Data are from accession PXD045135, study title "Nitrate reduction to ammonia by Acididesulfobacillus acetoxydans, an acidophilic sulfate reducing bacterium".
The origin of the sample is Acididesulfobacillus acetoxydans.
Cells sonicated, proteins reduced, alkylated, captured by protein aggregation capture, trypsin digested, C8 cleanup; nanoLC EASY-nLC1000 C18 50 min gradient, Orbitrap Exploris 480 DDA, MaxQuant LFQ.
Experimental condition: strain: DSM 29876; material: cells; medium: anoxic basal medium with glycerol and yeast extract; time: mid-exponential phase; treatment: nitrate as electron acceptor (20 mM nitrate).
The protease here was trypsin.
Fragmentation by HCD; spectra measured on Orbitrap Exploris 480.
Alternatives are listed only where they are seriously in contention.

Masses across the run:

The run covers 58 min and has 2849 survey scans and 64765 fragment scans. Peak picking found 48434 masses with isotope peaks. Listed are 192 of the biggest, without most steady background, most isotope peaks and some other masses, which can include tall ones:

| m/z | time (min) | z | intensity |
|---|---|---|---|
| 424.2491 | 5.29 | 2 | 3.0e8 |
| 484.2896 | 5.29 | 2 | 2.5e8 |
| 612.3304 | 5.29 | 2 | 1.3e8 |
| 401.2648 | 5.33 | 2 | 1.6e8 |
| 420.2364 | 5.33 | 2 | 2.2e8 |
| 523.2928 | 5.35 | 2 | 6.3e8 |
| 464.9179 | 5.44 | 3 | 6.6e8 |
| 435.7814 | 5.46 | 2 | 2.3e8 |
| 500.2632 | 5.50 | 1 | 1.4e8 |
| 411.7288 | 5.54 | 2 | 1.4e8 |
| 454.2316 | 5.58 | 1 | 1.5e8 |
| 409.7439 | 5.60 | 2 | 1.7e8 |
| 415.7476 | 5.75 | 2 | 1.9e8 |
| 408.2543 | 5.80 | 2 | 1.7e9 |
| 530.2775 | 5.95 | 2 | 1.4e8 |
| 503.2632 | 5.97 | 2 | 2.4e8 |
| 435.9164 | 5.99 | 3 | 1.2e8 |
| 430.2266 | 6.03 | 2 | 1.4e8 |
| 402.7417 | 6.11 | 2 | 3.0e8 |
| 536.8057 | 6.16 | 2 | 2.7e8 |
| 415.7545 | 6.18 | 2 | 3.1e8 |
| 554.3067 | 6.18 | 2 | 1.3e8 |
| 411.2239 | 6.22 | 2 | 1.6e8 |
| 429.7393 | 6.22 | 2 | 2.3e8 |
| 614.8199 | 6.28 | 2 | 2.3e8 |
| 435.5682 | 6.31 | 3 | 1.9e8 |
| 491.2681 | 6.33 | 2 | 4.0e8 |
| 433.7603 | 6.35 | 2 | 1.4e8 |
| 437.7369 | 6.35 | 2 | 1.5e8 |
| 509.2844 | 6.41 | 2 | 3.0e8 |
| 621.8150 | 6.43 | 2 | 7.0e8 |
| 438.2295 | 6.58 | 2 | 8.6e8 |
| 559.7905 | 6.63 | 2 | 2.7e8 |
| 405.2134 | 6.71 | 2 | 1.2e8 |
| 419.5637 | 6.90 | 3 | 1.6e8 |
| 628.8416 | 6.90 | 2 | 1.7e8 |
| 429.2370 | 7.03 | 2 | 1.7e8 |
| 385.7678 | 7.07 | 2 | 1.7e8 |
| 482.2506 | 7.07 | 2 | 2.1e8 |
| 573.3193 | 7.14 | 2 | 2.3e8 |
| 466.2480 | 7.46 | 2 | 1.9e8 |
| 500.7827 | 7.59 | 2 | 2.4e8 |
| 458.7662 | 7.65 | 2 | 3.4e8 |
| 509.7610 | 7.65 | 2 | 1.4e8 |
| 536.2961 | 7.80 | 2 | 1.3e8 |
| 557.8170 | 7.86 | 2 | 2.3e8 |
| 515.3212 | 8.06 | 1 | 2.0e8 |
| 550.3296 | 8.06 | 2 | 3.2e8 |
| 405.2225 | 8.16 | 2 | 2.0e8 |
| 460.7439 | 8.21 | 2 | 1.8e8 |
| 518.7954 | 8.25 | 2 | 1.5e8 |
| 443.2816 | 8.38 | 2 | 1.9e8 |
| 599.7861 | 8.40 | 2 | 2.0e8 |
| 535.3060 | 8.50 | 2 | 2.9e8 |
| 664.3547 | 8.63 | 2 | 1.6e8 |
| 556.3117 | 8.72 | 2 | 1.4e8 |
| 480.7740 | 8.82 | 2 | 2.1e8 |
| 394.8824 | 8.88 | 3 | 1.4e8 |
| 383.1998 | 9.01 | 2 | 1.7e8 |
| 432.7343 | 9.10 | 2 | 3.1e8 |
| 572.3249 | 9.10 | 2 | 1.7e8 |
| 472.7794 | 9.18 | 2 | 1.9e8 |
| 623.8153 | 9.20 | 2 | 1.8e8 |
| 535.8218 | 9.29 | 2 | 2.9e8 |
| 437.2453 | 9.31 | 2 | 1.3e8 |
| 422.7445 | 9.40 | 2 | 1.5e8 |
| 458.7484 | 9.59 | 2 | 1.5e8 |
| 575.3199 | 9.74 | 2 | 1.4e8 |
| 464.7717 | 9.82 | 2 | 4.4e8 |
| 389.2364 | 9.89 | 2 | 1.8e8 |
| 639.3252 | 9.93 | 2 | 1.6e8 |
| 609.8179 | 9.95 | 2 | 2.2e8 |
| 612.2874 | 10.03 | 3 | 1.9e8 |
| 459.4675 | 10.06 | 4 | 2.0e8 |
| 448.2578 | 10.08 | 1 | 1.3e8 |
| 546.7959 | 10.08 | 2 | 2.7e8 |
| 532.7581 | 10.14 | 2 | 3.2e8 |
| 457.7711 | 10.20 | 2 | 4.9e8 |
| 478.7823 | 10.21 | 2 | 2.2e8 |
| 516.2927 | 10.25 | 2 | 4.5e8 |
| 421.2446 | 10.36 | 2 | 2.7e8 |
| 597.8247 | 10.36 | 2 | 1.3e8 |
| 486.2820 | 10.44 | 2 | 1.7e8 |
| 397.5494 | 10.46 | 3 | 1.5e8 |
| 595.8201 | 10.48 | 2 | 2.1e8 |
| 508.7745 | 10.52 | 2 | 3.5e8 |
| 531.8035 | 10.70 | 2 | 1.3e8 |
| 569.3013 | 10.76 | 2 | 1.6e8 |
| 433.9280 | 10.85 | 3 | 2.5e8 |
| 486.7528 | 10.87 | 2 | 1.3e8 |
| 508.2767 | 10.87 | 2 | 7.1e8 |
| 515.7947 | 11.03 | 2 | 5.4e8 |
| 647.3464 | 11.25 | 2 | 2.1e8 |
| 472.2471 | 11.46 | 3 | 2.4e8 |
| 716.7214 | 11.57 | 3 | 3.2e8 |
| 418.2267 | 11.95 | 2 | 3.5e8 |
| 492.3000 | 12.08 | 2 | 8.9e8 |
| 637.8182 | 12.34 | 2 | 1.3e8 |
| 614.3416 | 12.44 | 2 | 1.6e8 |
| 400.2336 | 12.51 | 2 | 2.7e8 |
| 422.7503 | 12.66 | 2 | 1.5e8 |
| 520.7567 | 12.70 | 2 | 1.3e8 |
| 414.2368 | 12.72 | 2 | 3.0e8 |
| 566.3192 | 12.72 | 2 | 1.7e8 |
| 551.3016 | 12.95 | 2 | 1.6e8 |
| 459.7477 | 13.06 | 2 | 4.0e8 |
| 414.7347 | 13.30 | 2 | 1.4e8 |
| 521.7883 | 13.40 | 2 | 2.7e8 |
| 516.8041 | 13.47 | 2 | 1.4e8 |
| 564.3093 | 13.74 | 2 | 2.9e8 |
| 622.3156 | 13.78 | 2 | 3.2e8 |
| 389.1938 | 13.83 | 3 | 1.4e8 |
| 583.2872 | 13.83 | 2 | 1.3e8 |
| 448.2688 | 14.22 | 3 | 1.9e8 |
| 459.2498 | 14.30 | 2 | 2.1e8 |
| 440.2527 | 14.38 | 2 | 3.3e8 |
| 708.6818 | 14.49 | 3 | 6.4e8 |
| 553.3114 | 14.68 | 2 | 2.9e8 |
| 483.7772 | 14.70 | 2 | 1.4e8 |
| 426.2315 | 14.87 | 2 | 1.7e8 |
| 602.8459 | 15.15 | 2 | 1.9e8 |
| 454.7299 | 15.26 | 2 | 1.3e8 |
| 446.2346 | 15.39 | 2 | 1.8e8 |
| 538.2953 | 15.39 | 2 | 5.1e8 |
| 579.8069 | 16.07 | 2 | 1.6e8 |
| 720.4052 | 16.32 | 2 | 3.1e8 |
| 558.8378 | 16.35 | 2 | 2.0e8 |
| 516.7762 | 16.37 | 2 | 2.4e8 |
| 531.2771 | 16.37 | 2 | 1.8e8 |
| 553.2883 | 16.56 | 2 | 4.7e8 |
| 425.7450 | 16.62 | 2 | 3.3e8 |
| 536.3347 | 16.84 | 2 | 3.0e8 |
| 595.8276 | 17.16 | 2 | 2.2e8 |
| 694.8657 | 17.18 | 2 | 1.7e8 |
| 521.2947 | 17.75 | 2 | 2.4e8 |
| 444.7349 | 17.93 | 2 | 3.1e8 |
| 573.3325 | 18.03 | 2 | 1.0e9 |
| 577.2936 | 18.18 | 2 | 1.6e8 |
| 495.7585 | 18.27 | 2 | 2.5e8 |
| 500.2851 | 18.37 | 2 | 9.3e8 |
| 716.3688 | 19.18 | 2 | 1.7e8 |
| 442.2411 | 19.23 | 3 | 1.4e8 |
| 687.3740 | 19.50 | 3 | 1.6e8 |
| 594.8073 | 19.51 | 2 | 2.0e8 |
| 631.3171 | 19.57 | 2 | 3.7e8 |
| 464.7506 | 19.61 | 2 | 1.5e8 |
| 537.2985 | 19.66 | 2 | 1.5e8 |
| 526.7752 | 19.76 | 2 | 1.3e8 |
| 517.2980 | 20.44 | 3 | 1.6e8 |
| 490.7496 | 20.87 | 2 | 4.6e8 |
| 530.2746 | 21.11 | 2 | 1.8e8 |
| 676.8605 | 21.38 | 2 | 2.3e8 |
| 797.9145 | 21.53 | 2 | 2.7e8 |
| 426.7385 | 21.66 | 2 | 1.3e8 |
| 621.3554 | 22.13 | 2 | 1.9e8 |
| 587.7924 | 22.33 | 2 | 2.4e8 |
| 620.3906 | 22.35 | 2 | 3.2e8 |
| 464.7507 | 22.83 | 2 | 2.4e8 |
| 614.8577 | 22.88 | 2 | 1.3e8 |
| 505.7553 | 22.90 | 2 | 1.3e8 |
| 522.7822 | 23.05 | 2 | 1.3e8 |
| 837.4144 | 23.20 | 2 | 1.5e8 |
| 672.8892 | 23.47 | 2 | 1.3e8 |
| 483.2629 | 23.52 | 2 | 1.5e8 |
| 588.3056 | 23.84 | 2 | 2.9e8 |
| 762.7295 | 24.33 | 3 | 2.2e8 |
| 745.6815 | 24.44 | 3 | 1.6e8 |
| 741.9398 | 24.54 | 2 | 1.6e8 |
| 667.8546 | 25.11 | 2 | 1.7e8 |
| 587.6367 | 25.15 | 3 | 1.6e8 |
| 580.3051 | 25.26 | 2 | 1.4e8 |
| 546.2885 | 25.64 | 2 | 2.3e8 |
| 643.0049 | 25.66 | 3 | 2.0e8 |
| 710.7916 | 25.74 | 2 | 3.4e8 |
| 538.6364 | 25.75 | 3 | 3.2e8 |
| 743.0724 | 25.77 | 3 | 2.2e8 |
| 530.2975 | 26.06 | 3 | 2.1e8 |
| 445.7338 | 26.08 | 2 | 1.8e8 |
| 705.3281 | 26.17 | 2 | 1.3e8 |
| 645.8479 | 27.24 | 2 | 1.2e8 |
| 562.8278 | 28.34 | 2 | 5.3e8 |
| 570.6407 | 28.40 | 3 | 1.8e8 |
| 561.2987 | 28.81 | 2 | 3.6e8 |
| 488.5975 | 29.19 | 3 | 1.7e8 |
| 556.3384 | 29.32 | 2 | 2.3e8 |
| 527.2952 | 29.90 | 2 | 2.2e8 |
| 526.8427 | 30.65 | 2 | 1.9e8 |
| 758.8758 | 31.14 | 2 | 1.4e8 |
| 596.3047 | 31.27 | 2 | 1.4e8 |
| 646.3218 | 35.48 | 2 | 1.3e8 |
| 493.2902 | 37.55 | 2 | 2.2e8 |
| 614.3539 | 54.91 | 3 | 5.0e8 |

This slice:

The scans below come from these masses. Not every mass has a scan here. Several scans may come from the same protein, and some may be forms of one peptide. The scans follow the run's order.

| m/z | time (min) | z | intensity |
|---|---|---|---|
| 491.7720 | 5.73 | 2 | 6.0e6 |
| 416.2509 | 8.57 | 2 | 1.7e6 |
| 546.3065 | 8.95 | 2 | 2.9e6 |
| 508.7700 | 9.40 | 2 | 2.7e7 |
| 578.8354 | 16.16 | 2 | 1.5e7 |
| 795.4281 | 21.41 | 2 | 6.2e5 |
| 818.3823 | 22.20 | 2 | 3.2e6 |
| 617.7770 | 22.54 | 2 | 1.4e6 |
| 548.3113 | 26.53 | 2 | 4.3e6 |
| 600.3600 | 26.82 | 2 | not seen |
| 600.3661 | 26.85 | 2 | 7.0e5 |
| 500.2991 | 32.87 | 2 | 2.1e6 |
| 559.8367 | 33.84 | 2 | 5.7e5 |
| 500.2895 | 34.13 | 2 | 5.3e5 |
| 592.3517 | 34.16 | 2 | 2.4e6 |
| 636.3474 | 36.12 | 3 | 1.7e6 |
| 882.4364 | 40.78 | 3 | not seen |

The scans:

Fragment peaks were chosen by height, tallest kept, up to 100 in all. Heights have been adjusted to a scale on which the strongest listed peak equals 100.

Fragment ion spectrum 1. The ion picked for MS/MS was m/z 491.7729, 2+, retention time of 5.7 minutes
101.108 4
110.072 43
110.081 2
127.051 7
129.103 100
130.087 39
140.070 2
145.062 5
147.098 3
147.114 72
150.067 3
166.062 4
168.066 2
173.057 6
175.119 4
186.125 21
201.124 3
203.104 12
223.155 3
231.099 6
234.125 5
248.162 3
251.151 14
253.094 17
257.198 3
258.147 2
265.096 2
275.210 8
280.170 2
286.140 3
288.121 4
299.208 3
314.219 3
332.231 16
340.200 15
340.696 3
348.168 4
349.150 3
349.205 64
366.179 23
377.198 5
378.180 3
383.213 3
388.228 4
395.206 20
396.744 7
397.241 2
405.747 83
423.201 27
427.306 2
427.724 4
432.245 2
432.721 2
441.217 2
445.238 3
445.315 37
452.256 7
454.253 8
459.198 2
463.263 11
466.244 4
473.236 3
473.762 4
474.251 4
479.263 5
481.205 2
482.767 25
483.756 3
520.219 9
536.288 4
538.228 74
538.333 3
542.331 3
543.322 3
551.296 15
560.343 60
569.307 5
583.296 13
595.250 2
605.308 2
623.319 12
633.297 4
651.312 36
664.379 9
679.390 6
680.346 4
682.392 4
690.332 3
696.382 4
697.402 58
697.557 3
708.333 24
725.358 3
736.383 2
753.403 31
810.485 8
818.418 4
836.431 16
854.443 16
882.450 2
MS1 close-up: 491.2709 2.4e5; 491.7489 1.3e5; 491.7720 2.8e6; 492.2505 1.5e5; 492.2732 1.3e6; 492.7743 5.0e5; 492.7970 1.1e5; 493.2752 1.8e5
Likeliest peptide: GDLHDIGKK, secure
Protein: Cobalamin (Vitamin B12)-binding domain protein (DEACI_1352, A0A8S0WN45)
Ion assignments: Imm-K 101.108, Imm-H 110.072, y1-H2O 129.103, y1-NH3 130.087, a2 145.062, y1 147.114, b2 173.057, GK internal 186.125, LH-CO internal 223.155, LH internal 251.151, HD internal 253.094, y2-H2O 257.198, a3 258.147, y2 275.210, b3 286.140, IGK internal 299.208, y3-H2O 314.219, y3 332.231, y6-H2O^2 340.200, y6^2 349.205, DLH internal 366.179, a4 395.206, y7-H2O^2 396.744, y7^2 405.747, b4 423.201, y4-H2O 427.306, y4 445.315, y8-H2O^2 454.253, y8^2 463.263, LHDI internal 479.263, DLHD internal 481.205, prec-H2O^2 482.767, b5-H2O 520.219, b5 538.228, y5-H2O 542.331, y5 560.343, a6 623.319, b6-H2O 633.297, b6 651.312, y6-H2O 679.390, y6 697.402, b7 708.333, y7 810.485, b8-H2O 818.418, b8 836.431

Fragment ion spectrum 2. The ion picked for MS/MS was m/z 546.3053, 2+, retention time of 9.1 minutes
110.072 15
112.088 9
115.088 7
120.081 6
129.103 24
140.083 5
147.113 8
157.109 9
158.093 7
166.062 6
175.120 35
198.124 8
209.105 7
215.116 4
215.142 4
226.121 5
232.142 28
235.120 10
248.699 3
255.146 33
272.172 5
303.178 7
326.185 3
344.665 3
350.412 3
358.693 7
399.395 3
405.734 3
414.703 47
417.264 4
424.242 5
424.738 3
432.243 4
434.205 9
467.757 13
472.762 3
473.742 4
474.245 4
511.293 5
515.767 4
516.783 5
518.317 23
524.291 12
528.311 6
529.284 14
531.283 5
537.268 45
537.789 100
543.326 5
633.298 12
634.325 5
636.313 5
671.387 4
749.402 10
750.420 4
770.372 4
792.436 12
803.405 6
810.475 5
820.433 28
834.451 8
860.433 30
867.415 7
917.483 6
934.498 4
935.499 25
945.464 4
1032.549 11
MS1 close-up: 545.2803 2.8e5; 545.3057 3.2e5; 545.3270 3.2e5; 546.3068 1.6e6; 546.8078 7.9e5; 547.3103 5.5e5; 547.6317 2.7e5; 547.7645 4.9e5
Likeliest peptide: RTYQSLAPR, secure
Protein: Superfamilies 1 and 2 helicase C-terminal domain protein (DEACI_1657, A0A8S0WN38)
Ion assignments: Imm-R-NH3 112.088, y1-H2O 157.109, y1-NH3 158.093, y1 175.120, y2-NH3 255.146, y2 272.172, y3-NH3 326.185, prec-NH3^2 537.789, y5 543.326, b5 636.313, y6 671.387, b6 749.402, a7 792.436, b7-NH3 803.405, b7 820.433, y7 834.451, b8 917.483, y8 935.499

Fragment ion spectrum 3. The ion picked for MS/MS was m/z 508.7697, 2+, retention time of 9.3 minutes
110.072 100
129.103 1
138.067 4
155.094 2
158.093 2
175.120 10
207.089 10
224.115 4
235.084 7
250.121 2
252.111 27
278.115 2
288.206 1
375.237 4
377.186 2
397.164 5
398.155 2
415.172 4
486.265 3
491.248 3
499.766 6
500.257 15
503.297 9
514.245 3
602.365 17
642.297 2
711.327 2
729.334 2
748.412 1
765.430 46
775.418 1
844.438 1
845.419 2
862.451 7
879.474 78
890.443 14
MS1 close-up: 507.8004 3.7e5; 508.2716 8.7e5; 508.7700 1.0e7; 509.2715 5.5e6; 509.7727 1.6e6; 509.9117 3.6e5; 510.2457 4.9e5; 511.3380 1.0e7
Likeliest peptide: HNYVQSIR, secure
Protein: Peptidase C26 (DEACI_1351, A0A8S0W2I0)
Ion assignments: Imm-H 110.072, y1-NH3 158.093, y1 175.120, a2 224.115, b2-NH3 235.084, NY-CO internal 250.121, b2 252.111, NY internal 278.115, y2 288.206, y3 375.237, NYV internal 377.186, b3-H2O 397.164, b3 415.172, y4-NH3 486.265, prec-H2O^2 499.766, prec-NH3^2 500.257, y4 503.297, b4 514.245, y5 602.365, b5 642.297, b6-H2O 711.327, b6 729.334, y6 765.430, y7-NH3 862.451, y7 879.474

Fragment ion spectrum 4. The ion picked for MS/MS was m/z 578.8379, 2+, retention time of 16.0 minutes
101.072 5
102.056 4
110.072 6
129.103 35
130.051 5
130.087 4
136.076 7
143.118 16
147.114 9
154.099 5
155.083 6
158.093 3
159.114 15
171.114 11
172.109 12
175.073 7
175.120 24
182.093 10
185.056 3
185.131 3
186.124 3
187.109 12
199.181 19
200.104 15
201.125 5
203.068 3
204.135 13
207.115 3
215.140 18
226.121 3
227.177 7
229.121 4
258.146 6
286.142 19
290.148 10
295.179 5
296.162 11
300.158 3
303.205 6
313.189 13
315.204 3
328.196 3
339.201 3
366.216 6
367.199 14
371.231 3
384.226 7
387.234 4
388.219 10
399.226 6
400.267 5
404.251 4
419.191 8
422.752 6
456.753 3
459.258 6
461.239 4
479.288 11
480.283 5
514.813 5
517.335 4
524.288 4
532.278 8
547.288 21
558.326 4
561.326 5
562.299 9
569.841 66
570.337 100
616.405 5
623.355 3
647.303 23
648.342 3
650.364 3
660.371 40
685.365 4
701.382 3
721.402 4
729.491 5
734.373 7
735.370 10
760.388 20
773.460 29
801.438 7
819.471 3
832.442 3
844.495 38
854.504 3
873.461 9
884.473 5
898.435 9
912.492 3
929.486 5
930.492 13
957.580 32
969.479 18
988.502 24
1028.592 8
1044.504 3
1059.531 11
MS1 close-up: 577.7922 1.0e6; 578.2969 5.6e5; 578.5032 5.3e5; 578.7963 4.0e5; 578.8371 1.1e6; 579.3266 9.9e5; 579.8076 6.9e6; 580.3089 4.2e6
Likeliest peptide: QALAILKEDR, probable
Protein: 1-acyl-sn-glycerol-3-phosphate acyltransferase (DEACI_2599, A0A8S0VXL7)
Ion assignments: a1 101.072, Imm-E 102.056, y1-NH3 158.093, a2 172.109, y1 175.120, b2-H2O 182.093, b2 200.104, y2 290.148, b3-H2O 295.179, b3-NH3 296.162, b3 313.189, b4-H2O 366.216, b4-NH3 367.199, LKE internal 371.231, b4 384.226, y6^2 387.234, y3 419.191, y7^2 422.752, y8^2 479.288, b5-NH3 480.283, y9^2 514.813, y4 547.288, prec-H2O^2 569.841, y5 660.371, y6 773.460, y7 844.495, y8 957.580
Likely interfering peptide: VADLIDANAEK/2 at m/z 579.81, with y1 147.114, b2 171.114, b3 286.142, b4 399.226, y4 461.239, y5 532.278, y6 647.303, y7 760.388, y9 988.502

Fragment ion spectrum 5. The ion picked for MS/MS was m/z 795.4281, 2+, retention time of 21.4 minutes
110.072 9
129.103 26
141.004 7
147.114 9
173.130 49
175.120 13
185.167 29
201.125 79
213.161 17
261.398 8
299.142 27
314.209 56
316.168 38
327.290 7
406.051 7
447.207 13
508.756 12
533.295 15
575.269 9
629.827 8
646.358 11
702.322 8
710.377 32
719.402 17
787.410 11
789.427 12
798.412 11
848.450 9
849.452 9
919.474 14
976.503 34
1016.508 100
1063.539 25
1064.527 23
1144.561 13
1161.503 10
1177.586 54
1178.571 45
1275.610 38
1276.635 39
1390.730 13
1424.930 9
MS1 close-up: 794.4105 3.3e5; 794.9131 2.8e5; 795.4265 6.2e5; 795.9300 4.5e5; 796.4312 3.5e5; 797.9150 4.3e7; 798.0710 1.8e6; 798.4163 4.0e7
Likeliest peptide: TVLVNSGAESVESAVK, secure
Protein: a variant or close relative of 4-aminobutyrate aminotransferase (DEACI_1736, A0A8S0W9G4)
Ion assignments: y1-H2O 129.103, y1 147.114, a2 173.130, VL-CO internal 185.167, b2 201.125, VL internal 213.161, b3 314.209, y5 533.295, y13-H2O^2 629.827, y7 719.402, y8 848.450, y8 M+1 849.452, y9 919.474, y10 976.503, y11 1063.539, y12 1177.586, y13 1276.635

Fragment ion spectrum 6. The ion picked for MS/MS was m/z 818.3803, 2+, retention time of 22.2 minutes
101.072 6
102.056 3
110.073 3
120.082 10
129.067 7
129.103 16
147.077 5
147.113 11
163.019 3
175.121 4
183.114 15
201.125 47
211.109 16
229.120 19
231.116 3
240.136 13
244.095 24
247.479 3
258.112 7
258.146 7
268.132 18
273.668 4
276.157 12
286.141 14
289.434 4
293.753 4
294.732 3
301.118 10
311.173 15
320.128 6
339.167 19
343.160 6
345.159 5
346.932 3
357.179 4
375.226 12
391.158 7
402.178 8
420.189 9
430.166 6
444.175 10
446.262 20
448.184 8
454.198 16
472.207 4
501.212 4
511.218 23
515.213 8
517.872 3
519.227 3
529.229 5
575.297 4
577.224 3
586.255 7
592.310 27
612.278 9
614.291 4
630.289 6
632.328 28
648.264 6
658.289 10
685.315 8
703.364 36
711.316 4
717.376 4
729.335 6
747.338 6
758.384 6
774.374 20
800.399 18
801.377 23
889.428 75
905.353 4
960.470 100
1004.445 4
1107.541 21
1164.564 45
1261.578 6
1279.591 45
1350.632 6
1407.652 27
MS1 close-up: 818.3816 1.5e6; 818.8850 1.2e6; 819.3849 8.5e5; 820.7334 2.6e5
Likeliest peptide: EVGADGFAADAGEAVEK, secure
Protein: Cobalamin (Vitamin B12)-binding domain protein (DEACI_1352, A0A8S0WN45)
Ion assignments: GA-CO internal 101.072, a1 102.056, Imm-F 120.082, GA internal 129.067, y1-H2O 129.103, y1 147.113, a2 201.125, b2-H2O 211.109, b2 229.120, GAD internal 244.095, AAD internal 258.112, a3 258.146, b3-H2O 268.132, y2 276.157, b3 286.141, GADG internal 301.118, DGF internal 320.128, b4-H2O 339.167, b4 357.179, y3 375.226, y4 446.262, b5-H2O 454.198, b5 472.207, b6-H2O 511.218, b6 529.229, y6 632.328, b7-H2O 658.289, y7 703.364, b8-H2O 729.335, b8 747.338, y8-NH3 801.377, y9 889.428, y10 960.470, b11 1004.445, y11 1107.541, y12 1164.564, y13-H2O 1261.578, y13 1279.591, y14 1350.632, y15 1407.652

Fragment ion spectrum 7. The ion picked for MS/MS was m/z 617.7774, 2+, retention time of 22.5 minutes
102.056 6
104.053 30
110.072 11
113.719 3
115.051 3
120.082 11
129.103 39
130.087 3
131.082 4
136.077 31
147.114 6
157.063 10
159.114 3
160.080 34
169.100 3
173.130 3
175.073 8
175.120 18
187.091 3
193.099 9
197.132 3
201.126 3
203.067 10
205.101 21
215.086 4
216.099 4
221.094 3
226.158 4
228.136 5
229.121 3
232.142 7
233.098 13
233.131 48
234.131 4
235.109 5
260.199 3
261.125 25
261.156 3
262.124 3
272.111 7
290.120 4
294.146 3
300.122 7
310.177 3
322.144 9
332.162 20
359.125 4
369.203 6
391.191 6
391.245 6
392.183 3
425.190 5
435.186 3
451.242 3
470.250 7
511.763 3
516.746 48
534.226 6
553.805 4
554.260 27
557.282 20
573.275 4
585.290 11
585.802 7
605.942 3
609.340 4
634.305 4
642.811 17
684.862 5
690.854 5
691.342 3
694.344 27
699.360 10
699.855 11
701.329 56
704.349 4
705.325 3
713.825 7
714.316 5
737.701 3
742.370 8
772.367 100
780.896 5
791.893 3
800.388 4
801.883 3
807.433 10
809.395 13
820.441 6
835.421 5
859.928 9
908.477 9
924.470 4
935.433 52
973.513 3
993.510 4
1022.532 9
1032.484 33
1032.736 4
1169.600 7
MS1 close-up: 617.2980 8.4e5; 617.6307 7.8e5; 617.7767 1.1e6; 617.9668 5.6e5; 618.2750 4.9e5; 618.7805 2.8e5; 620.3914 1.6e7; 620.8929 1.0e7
Likeliest peptide: SDPYAFYSER, secure
Protein: 1,4-alpha-glucan branching enzyme GlgB (glgB, A0A8S0Y483)
Ion assignments: Imm-E 102.056, Imm-F 120.082, Imm-Y 136.077, a2 175.073, y1 175.120, b2 203.067, b3 300.122, PYA internal 332.162, y8^2 516.746, b5 534.226, y4 554.260, y5 701.329, y6 772.367, y7 935.433, y8 1032.484
Likely interfering peptide: MTGYLDFNTLHSTHGR/3 at m/z 617.30, with y2 232.142, b2 233.098, b3 290.120, y3 369.203, y4 470.250, y5 557.282, y6 694.344, y8 908.477

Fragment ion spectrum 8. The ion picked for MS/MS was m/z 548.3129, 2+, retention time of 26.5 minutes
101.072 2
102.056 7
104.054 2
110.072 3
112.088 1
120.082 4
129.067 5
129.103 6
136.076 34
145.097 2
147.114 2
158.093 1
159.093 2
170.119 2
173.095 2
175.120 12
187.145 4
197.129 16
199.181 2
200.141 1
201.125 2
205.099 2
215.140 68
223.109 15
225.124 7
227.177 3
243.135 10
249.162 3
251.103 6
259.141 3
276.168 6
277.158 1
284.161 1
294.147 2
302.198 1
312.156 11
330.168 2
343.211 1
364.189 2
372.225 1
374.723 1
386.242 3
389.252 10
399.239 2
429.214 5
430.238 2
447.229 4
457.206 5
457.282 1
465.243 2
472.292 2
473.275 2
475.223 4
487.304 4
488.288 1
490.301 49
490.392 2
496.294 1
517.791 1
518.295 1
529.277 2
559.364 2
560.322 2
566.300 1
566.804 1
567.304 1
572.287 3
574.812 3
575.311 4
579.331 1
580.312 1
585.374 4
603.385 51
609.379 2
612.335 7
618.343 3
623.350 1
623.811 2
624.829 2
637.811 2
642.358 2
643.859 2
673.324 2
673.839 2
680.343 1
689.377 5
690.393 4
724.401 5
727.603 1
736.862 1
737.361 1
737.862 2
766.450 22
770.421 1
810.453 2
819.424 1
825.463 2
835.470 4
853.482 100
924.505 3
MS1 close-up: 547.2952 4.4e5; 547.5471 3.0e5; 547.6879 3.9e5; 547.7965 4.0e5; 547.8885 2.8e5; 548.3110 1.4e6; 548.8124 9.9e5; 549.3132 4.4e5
Likeliest peptide: EISYLTLTR, secure
Protein: asparagine synthase (glutamine-hydrolyzing) (DEACI_2460, A0A8S0WZ31)
Ion assignments: a1 102.056, Imm-R-NH3 112.088, Imm-Y 136.076, y1-NH3 158.093, y1 175.120, IS internal 201.125, a2 215.140, SY-CO internal 223.109, b2-H2O 225.124, b2 243.135, YL-CO internal 249.162, SY internal 251.103, y2-NH3 259.141, y2 276.168, YL internal 277.158, y5^2 302.198, b3-H2O 312.156, b3 330.168, ISY internal 364.189, y3-NH3 372.225, y6-H2O^2 374.723, y3 389.252, y4-H2O 472.292, y4-NH3 473.275, b4-H2O 475.223, y4 490.301, y5-H2O 585.374, y5 603.385, y6 766.450, y7-H2O 835.470, y7 853.482

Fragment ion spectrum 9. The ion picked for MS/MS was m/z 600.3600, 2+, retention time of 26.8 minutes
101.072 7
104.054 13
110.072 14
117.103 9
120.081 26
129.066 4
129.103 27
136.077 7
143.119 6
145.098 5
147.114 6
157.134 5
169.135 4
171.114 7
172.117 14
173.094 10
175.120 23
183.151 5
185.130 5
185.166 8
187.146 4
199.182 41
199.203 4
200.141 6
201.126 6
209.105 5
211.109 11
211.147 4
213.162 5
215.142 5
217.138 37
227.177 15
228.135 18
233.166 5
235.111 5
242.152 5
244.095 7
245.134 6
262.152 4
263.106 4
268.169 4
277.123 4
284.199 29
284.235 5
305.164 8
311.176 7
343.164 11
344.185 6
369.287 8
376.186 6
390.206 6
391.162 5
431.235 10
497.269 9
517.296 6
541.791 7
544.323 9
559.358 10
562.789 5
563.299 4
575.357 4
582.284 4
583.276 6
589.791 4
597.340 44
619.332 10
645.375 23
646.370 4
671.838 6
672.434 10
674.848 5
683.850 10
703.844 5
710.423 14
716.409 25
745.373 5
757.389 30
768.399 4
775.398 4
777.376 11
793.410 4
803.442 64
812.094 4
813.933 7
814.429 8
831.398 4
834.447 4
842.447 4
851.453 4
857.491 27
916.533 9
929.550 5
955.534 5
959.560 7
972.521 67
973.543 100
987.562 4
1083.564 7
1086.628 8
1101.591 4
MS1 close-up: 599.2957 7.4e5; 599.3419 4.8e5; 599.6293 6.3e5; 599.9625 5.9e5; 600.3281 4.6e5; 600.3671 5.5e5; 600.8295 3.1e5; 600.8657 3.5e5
Likeliest peptide: ILGLSATIANAR, secure
Protein: Superfamilies 1 and 2 helicase C-terminal domain protein (DEACI_1657, A0A8S0WN38)
Ion assignments: y1 175.120, a2 199.182, b2 227.177, b3 284.199, y4 431.235, y5 544.323, y6 645.375, y7 716.409, y8 803.442, y9 916.533, y10-H2O 955.534, y10 973.543, y11 1086.628

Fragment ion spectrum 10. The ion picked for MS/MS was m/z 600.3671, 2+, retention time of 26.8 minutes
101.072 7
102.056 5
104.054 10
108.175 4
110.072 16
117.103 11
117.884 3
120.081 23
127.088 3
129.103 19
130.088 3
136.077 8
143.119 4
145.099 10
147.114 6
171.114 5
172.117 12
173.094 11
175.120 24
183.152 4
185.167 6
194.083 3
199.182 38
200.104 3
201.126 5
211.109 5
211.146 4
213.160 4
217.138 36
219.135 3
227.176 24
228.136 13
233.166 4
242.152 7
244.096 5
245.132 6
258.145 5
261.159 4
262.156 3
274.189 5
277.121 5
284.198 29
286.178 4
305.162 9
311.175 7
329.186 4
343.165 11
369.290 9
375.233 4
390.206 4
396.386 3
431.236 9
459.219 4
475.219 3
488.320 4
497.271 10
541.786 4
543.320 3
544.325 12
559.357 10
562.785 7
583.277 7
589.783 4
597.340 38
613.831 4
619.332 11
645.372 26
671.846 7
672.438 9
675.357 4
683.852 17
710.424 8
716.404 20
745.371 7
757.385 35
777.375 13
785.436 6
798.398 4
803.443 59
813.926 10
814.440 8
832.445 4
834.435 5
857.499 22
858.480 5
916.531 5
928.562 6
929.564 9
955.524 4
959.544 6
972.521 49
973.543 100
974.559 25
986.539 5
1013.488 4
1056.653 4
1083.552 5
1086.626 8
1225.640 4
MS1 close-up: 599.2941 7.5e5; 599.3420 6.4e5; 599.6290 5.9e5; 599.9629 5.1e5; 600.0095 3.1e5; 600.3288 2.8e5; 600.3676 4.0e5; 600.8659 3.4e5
Same precursor as scan 9 and at about the same time. The peaks in common include scan 9's y4, y5, y6, y7, y8, y9, y10 and y11.
Likeliest peptide: ILGLSATIANAR, probable
Protein: Superfamilies 1 and 2 helicase C-terminal domain protein (DEACI_1657, A0A8S0WN38)
Ion assignments: y1 175.120, a2 199.182, b2 227.176, GLS internal 258.145, b3 284.198, ATI internal 286.178, GLSA internal 329.186, y4 431.236, y5 544.325, y6 645.372, y7 716.404, y8-H2O 785.436, y8 803.443, y9 916.531, y10-H2O 955.524, y10 973.543, y11 1086.626

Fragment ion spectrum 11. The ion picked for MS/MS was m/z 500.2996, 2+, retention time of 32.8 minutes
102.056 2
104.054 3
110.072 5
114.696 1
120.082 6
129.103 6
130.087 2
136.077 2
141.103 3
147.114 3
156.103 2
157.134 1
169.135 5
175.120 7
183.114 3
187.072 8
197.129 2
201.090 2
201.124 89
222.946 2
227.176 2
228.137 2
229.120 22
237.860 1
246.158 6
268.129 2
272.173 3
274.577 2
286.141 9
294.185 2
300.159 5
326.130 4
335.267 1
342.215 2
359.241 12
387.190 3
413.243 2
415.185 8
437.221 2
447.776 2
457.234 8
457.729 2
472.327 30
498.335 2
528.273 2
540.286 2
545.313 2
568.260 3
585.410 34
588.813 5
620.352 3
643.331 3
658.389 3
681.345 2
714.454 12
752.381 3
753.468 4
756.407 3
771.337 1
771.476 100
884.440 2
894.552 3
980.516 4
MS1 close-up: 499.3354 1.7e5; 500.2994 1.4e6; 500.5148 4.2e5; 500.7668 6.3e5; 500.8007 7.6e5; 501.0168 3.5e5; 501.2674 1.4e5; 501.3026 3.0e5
Likeliest peptide: DLGEILLAR, secure
Protein: Peptidase C26 (DEACI_1351, A0A8S0W2I0)
Ion assignments: Imm-E 102.056, y1 175.120, GE internal 187.072, a2 201.124, IL internal 227.176, b2 229.120, y2 246.158, b3-H2O 268.129, b3 286.141, LGE internal 300.159, y3-NH3 342.215, y3 359.241, a4 387.190, LGEI internal 413.243, b4 415.185, y4 472.327, b5 528.273, y5 585.410, y6 714.454, y7-H2O 753.468, y7 771.476
Likely interfering peptide: MGHIELAAPVSHIWYFK/4 at m/z 500.51, with y1 147.114, y2 294.185, b3 326.130, b5 568.260, y4 643.331, b6 681.345, b7 752.381, y5 756.407

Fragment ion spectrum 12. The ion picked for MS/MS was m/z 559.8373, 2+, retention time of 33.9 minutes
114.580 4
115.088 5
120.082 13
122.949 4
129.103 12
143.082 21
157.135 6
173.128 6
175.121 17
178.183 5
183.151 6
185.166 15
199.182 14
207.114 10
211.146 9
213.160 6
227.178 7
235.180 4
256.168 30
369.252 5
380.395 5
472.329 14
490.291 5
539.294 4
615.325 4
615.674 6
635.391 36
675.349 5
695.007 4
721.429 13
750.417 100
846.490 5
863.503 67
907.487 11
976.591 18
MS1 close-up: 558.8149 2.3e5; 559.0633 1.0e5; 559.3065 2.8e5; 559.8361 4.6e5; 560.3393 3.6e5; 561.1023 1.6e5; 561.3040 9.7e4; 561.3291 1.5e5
Likeliest peptide: AALLDYALLR, secure
Protein: Uncharacterized protein (DEACI_1542, A0A8S0W880)
Ion assignments: a2 115.088, b2 143.082, y1 175.121, LL-CO internal 199.182, LL internal 227.178, b3 256.168, b4 369.252, y4 472.329, y5 635.391, y6 750.417, y7-NH3 846.490, y7 863.503, y8 976.591

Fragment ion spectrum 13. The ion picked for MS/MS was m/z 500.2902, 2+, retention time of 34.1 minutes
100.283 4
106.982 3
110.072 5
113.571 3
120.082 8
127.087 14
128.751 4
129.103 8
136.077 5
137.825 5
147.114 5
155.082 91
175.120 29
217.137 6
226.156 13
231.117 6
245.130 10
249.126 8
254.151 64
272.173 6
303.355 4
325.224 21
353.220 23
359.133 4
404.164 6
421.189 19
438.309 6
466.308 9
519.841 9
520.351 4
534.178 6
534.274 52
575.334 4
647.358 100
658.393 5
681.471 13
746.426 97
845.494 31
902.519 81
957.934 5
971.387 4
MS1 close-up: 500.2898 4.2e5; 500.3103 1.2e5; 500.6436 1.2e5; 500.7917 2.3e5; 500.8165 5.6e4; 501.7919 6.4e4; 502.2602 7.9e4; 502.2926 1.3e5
Likeliest peptide: PGVVLIMDR, secure
Protein: 1-acyl-sn-glycerol-3-phosphate acyltransferase (DEACI_2599, A0A8S0VXL7)
Ion assignments: a2 127.087, b2 155.082, y1 175.120, a3 226.156, b3 254.151, a4 325.224, b4 353.220, y3-NH3 404.164, y3 421.189, a5 438.309, b5 466.308, y4 534.274, y5 647.358, y6 746.426, y7 845.494, y8 902.519

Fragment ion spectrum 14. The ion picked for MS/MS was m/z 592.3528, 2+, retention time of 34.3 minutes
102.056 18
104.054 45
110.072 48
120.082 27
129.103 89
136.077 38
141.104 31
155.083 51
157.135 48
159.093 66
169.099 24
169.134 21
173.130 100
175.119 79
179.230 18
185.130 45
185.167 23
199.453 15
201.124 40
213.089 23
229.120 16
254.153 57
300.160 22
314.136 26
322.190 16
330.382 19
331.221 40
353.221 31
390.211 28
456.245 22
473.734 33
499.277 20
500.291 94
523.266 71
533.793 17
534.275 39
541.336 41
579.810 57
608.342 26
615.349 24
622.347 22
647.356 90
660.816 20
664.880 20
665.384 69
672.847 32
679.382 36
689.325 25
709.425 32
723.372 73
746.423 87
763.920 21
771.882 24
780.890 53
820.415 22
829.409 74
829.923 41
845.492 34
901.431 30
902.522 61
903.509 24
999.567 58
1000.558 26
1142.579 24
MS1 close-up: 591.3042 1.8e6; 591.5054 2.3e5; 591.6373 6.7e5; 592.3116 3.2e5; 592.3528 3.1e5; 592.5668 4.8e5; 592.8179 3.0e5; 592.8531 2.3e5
Against scan 13, the neutral mass is about 184.13 Da heavier. The peaks in common include scan 13's y1, y4, y5, y6, y7 and y8.
Likeliest peptide: ALPGVVLIMDR, secure
Protein: 1-acyl-sn-glycerol-3-phosphate acyltransferase (DEACI_2599, A0A8S0VXL7)
Ion assignments: Imm-M 104.054, a2 157.135, y1 175.119, b2 185.130, PGV internal 254.153, PGVV internal 353.221, y9^2 500.291, y4 534.275, y5 647.356, y6 746.423, y7 845.492, y8 902.522, y9 999.567

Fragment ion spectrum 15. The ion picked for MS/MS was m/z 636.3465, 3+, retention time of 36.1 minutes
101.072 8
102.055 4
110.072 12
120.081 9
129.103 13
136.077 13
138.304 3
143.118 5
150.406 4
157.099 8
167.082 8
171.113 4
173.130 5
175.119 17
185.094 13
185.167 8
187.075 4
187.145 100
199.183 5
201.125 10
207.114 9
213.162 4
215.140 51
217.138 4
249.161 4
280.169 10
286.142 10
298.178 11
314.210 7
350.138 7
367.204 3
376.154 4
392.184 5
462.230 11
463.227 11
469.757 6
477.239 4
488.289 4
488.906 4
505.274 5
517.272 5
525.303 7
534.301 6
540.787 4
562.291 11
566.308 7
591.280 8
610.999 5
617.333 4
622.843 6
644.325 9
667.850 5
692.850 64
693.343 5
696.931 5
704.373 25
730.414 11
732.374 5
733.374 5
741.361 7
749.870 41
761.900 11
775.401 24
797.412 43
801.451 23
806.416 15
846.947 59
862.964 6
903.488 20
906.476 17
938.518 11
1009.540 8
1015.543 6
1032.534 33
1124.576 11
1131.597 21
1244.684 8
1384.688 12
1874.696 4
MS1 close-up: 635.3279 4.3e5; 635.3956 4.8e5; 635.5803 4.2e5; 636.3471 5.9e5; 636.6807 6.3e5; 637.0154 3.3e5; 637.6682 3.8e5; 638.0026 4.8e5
Likeliest peptide: TLVADYLVEKALETGER, secure
Protein: Superfamilies 1 and 2 helicase C-terminal domain protein (DEACI_1657, A0A8S0WN38)
Ion assignments: Imm-E 102.055, Imm-Y 136.077, VA-CO internal 143.118, VA internal 171.113, y1 175.119, LV-CO internal 185.167, a2 187.145, LV internal 213.162, b2 215.140, VAD internal 286.142, b3 314.210, ADY internal 350.138, DYL internal 392.184, y4 462.230, y10^2 566.308, y5 591.280, y11^2 622.843, y12^2 704.373, y13^2 761.900, y7 775.401, y14^2 797.412, y15^2 846.947, y8 903.488, y9 1032.534, y10 1131.597, y11 1244.684

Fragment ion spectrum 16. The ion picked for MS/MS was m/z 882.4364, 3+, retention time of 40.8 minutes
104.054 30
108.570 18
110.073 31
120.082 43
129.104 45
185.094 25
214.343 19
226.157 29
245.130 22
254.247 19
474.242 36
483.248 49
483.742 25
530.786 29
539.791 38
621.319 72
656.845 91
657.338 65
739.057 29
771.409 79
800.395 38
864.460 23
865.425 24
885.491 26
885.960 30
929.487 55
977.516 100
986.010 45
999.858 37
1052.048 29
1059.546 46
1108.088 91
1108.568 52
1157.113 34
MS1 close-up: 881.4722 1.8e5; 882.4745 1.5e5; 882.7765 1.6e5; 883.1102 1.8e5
Likeliest peptide: MDSPPFLSPEEIYLFNRGELYK, uncertain
Protein: 1,4-alpha-glucan branching enzyme GlgB (glgB, A0A8S0Y483), if the peptide is right
Ion assignments: Imm-M 104.054, Imm-F 120.082, y1-H2O 129.104, y19^3 771.409, y14^2 885.960, y15^2 929.487, y16-NH3^2 977.516, y16^2 986.010, y17^2 1059.546, y18^2 1108.088

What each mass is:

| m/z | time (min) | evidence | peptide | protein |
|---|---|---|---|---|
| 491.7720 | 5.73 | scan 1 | GDLHDIGKK | Cobalamin (Vitamin B12)-binding domain protein (A0A8S0WN45) |
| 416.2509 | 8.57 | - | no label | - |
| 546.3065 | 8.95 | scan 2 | RTYQSLAPR | Superfamilies 1 and 2 helicase C-terminal domain protein (A0A8S0WN38) |
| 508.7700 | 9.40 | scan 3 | HNYVQSIR | Peptidase C26 (A0A8S0W2I0) |
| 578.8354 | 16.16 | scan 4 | QALAILKEDR | 1-acyl-sn-glycerol-3-phosphate acyltransferase (A0A8S0VXL7) |
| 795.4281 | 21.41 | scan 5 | TVLVNSGAESVESAVK | a variant or close relative of 4-aminobutyrate aminotransferase (A0A8S0W9G4) |
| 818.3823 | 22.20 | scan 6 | EVGADGFAADAGEAVEK | Cobalamin (Vitamin B12)-binding domain protein (A0A8S0WN45) |
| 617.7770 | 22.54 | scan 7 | SDPYAFYSER | glgB |
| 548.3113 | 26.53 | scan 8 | EISYLTLTR | asparagine synthase (glutamine-hydrolyzing) (A0A8S0WZ31) |
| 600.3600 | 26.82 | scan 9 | ILGLSATIANAR | Superfamilies 1 and 2 helicase C-terminal domain protein (A0A8S0WN38) |
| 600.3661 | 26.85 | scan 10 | ILGLSATIANAR | Superfamilies 1 and 2 helicase C-terminal domain protein (A0A8S0WN38) |
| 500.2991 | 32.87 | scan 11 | DLGEILLAR | Peptidase C26 (A0A8S0W2I0) |
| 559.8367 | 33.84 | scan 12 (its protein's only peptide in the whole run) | AALLDYALLR | Uncharacterized protein (A0A8S0W880) (rests on one peptide) |
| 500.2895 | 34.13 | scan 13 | PGVVLIMDR | 1-acyl-sn-glycerol-3-phosphate acyltransferase (A0A8S0VXL7) |
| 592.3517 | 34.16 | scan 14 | ALPGVVLIMDR | 1-acyl-sn-glycerol-3-phosphate acyltransferase (A0A8S0VXL7) |
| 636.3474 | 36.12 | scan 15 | TLVADYLVEKALETGER | Superfamilies 1 and 2 helicase C-terminal domain protein (A0A8S0WN38) |
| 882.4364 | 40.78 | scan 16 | MDSPPFLSPEEIYLFNRGELYK (uncertain) | glgB, if the peptide is right |

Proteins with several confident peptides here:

- Scans 1 and 6: 2 peptides of Cobalamin (Vitamin B12)-binding domain protein (DEACI_1352, A0A8S0WN45). These scans cover residues 97-105 and 187-203 of its 209 residues.
- Scans 2, 9, 10 and 15: 3 peptides of Superfamilies 1 and 2 helicase C-terminal domain protein (DEACI_1657, A0A8S0WN38). These scans cover residues 39-55, 152-163 and 498-506 of its 750 residues.
- Scans 3 and 11: 2 peptides of Peptidase C26 (DEACI_1351, A0A8S0W2I0). These scans cover residues 23-30 and 87-95 of its 239 residues.
- Scans 4, 13 and 14: 3 peptides of 1-acyl-sn-glycerol-3-phosphate acyltransferase (DEACI_2599, A0A8S0VXL7). These scans cover residues 95-104 and 123-133 of its 194 residues.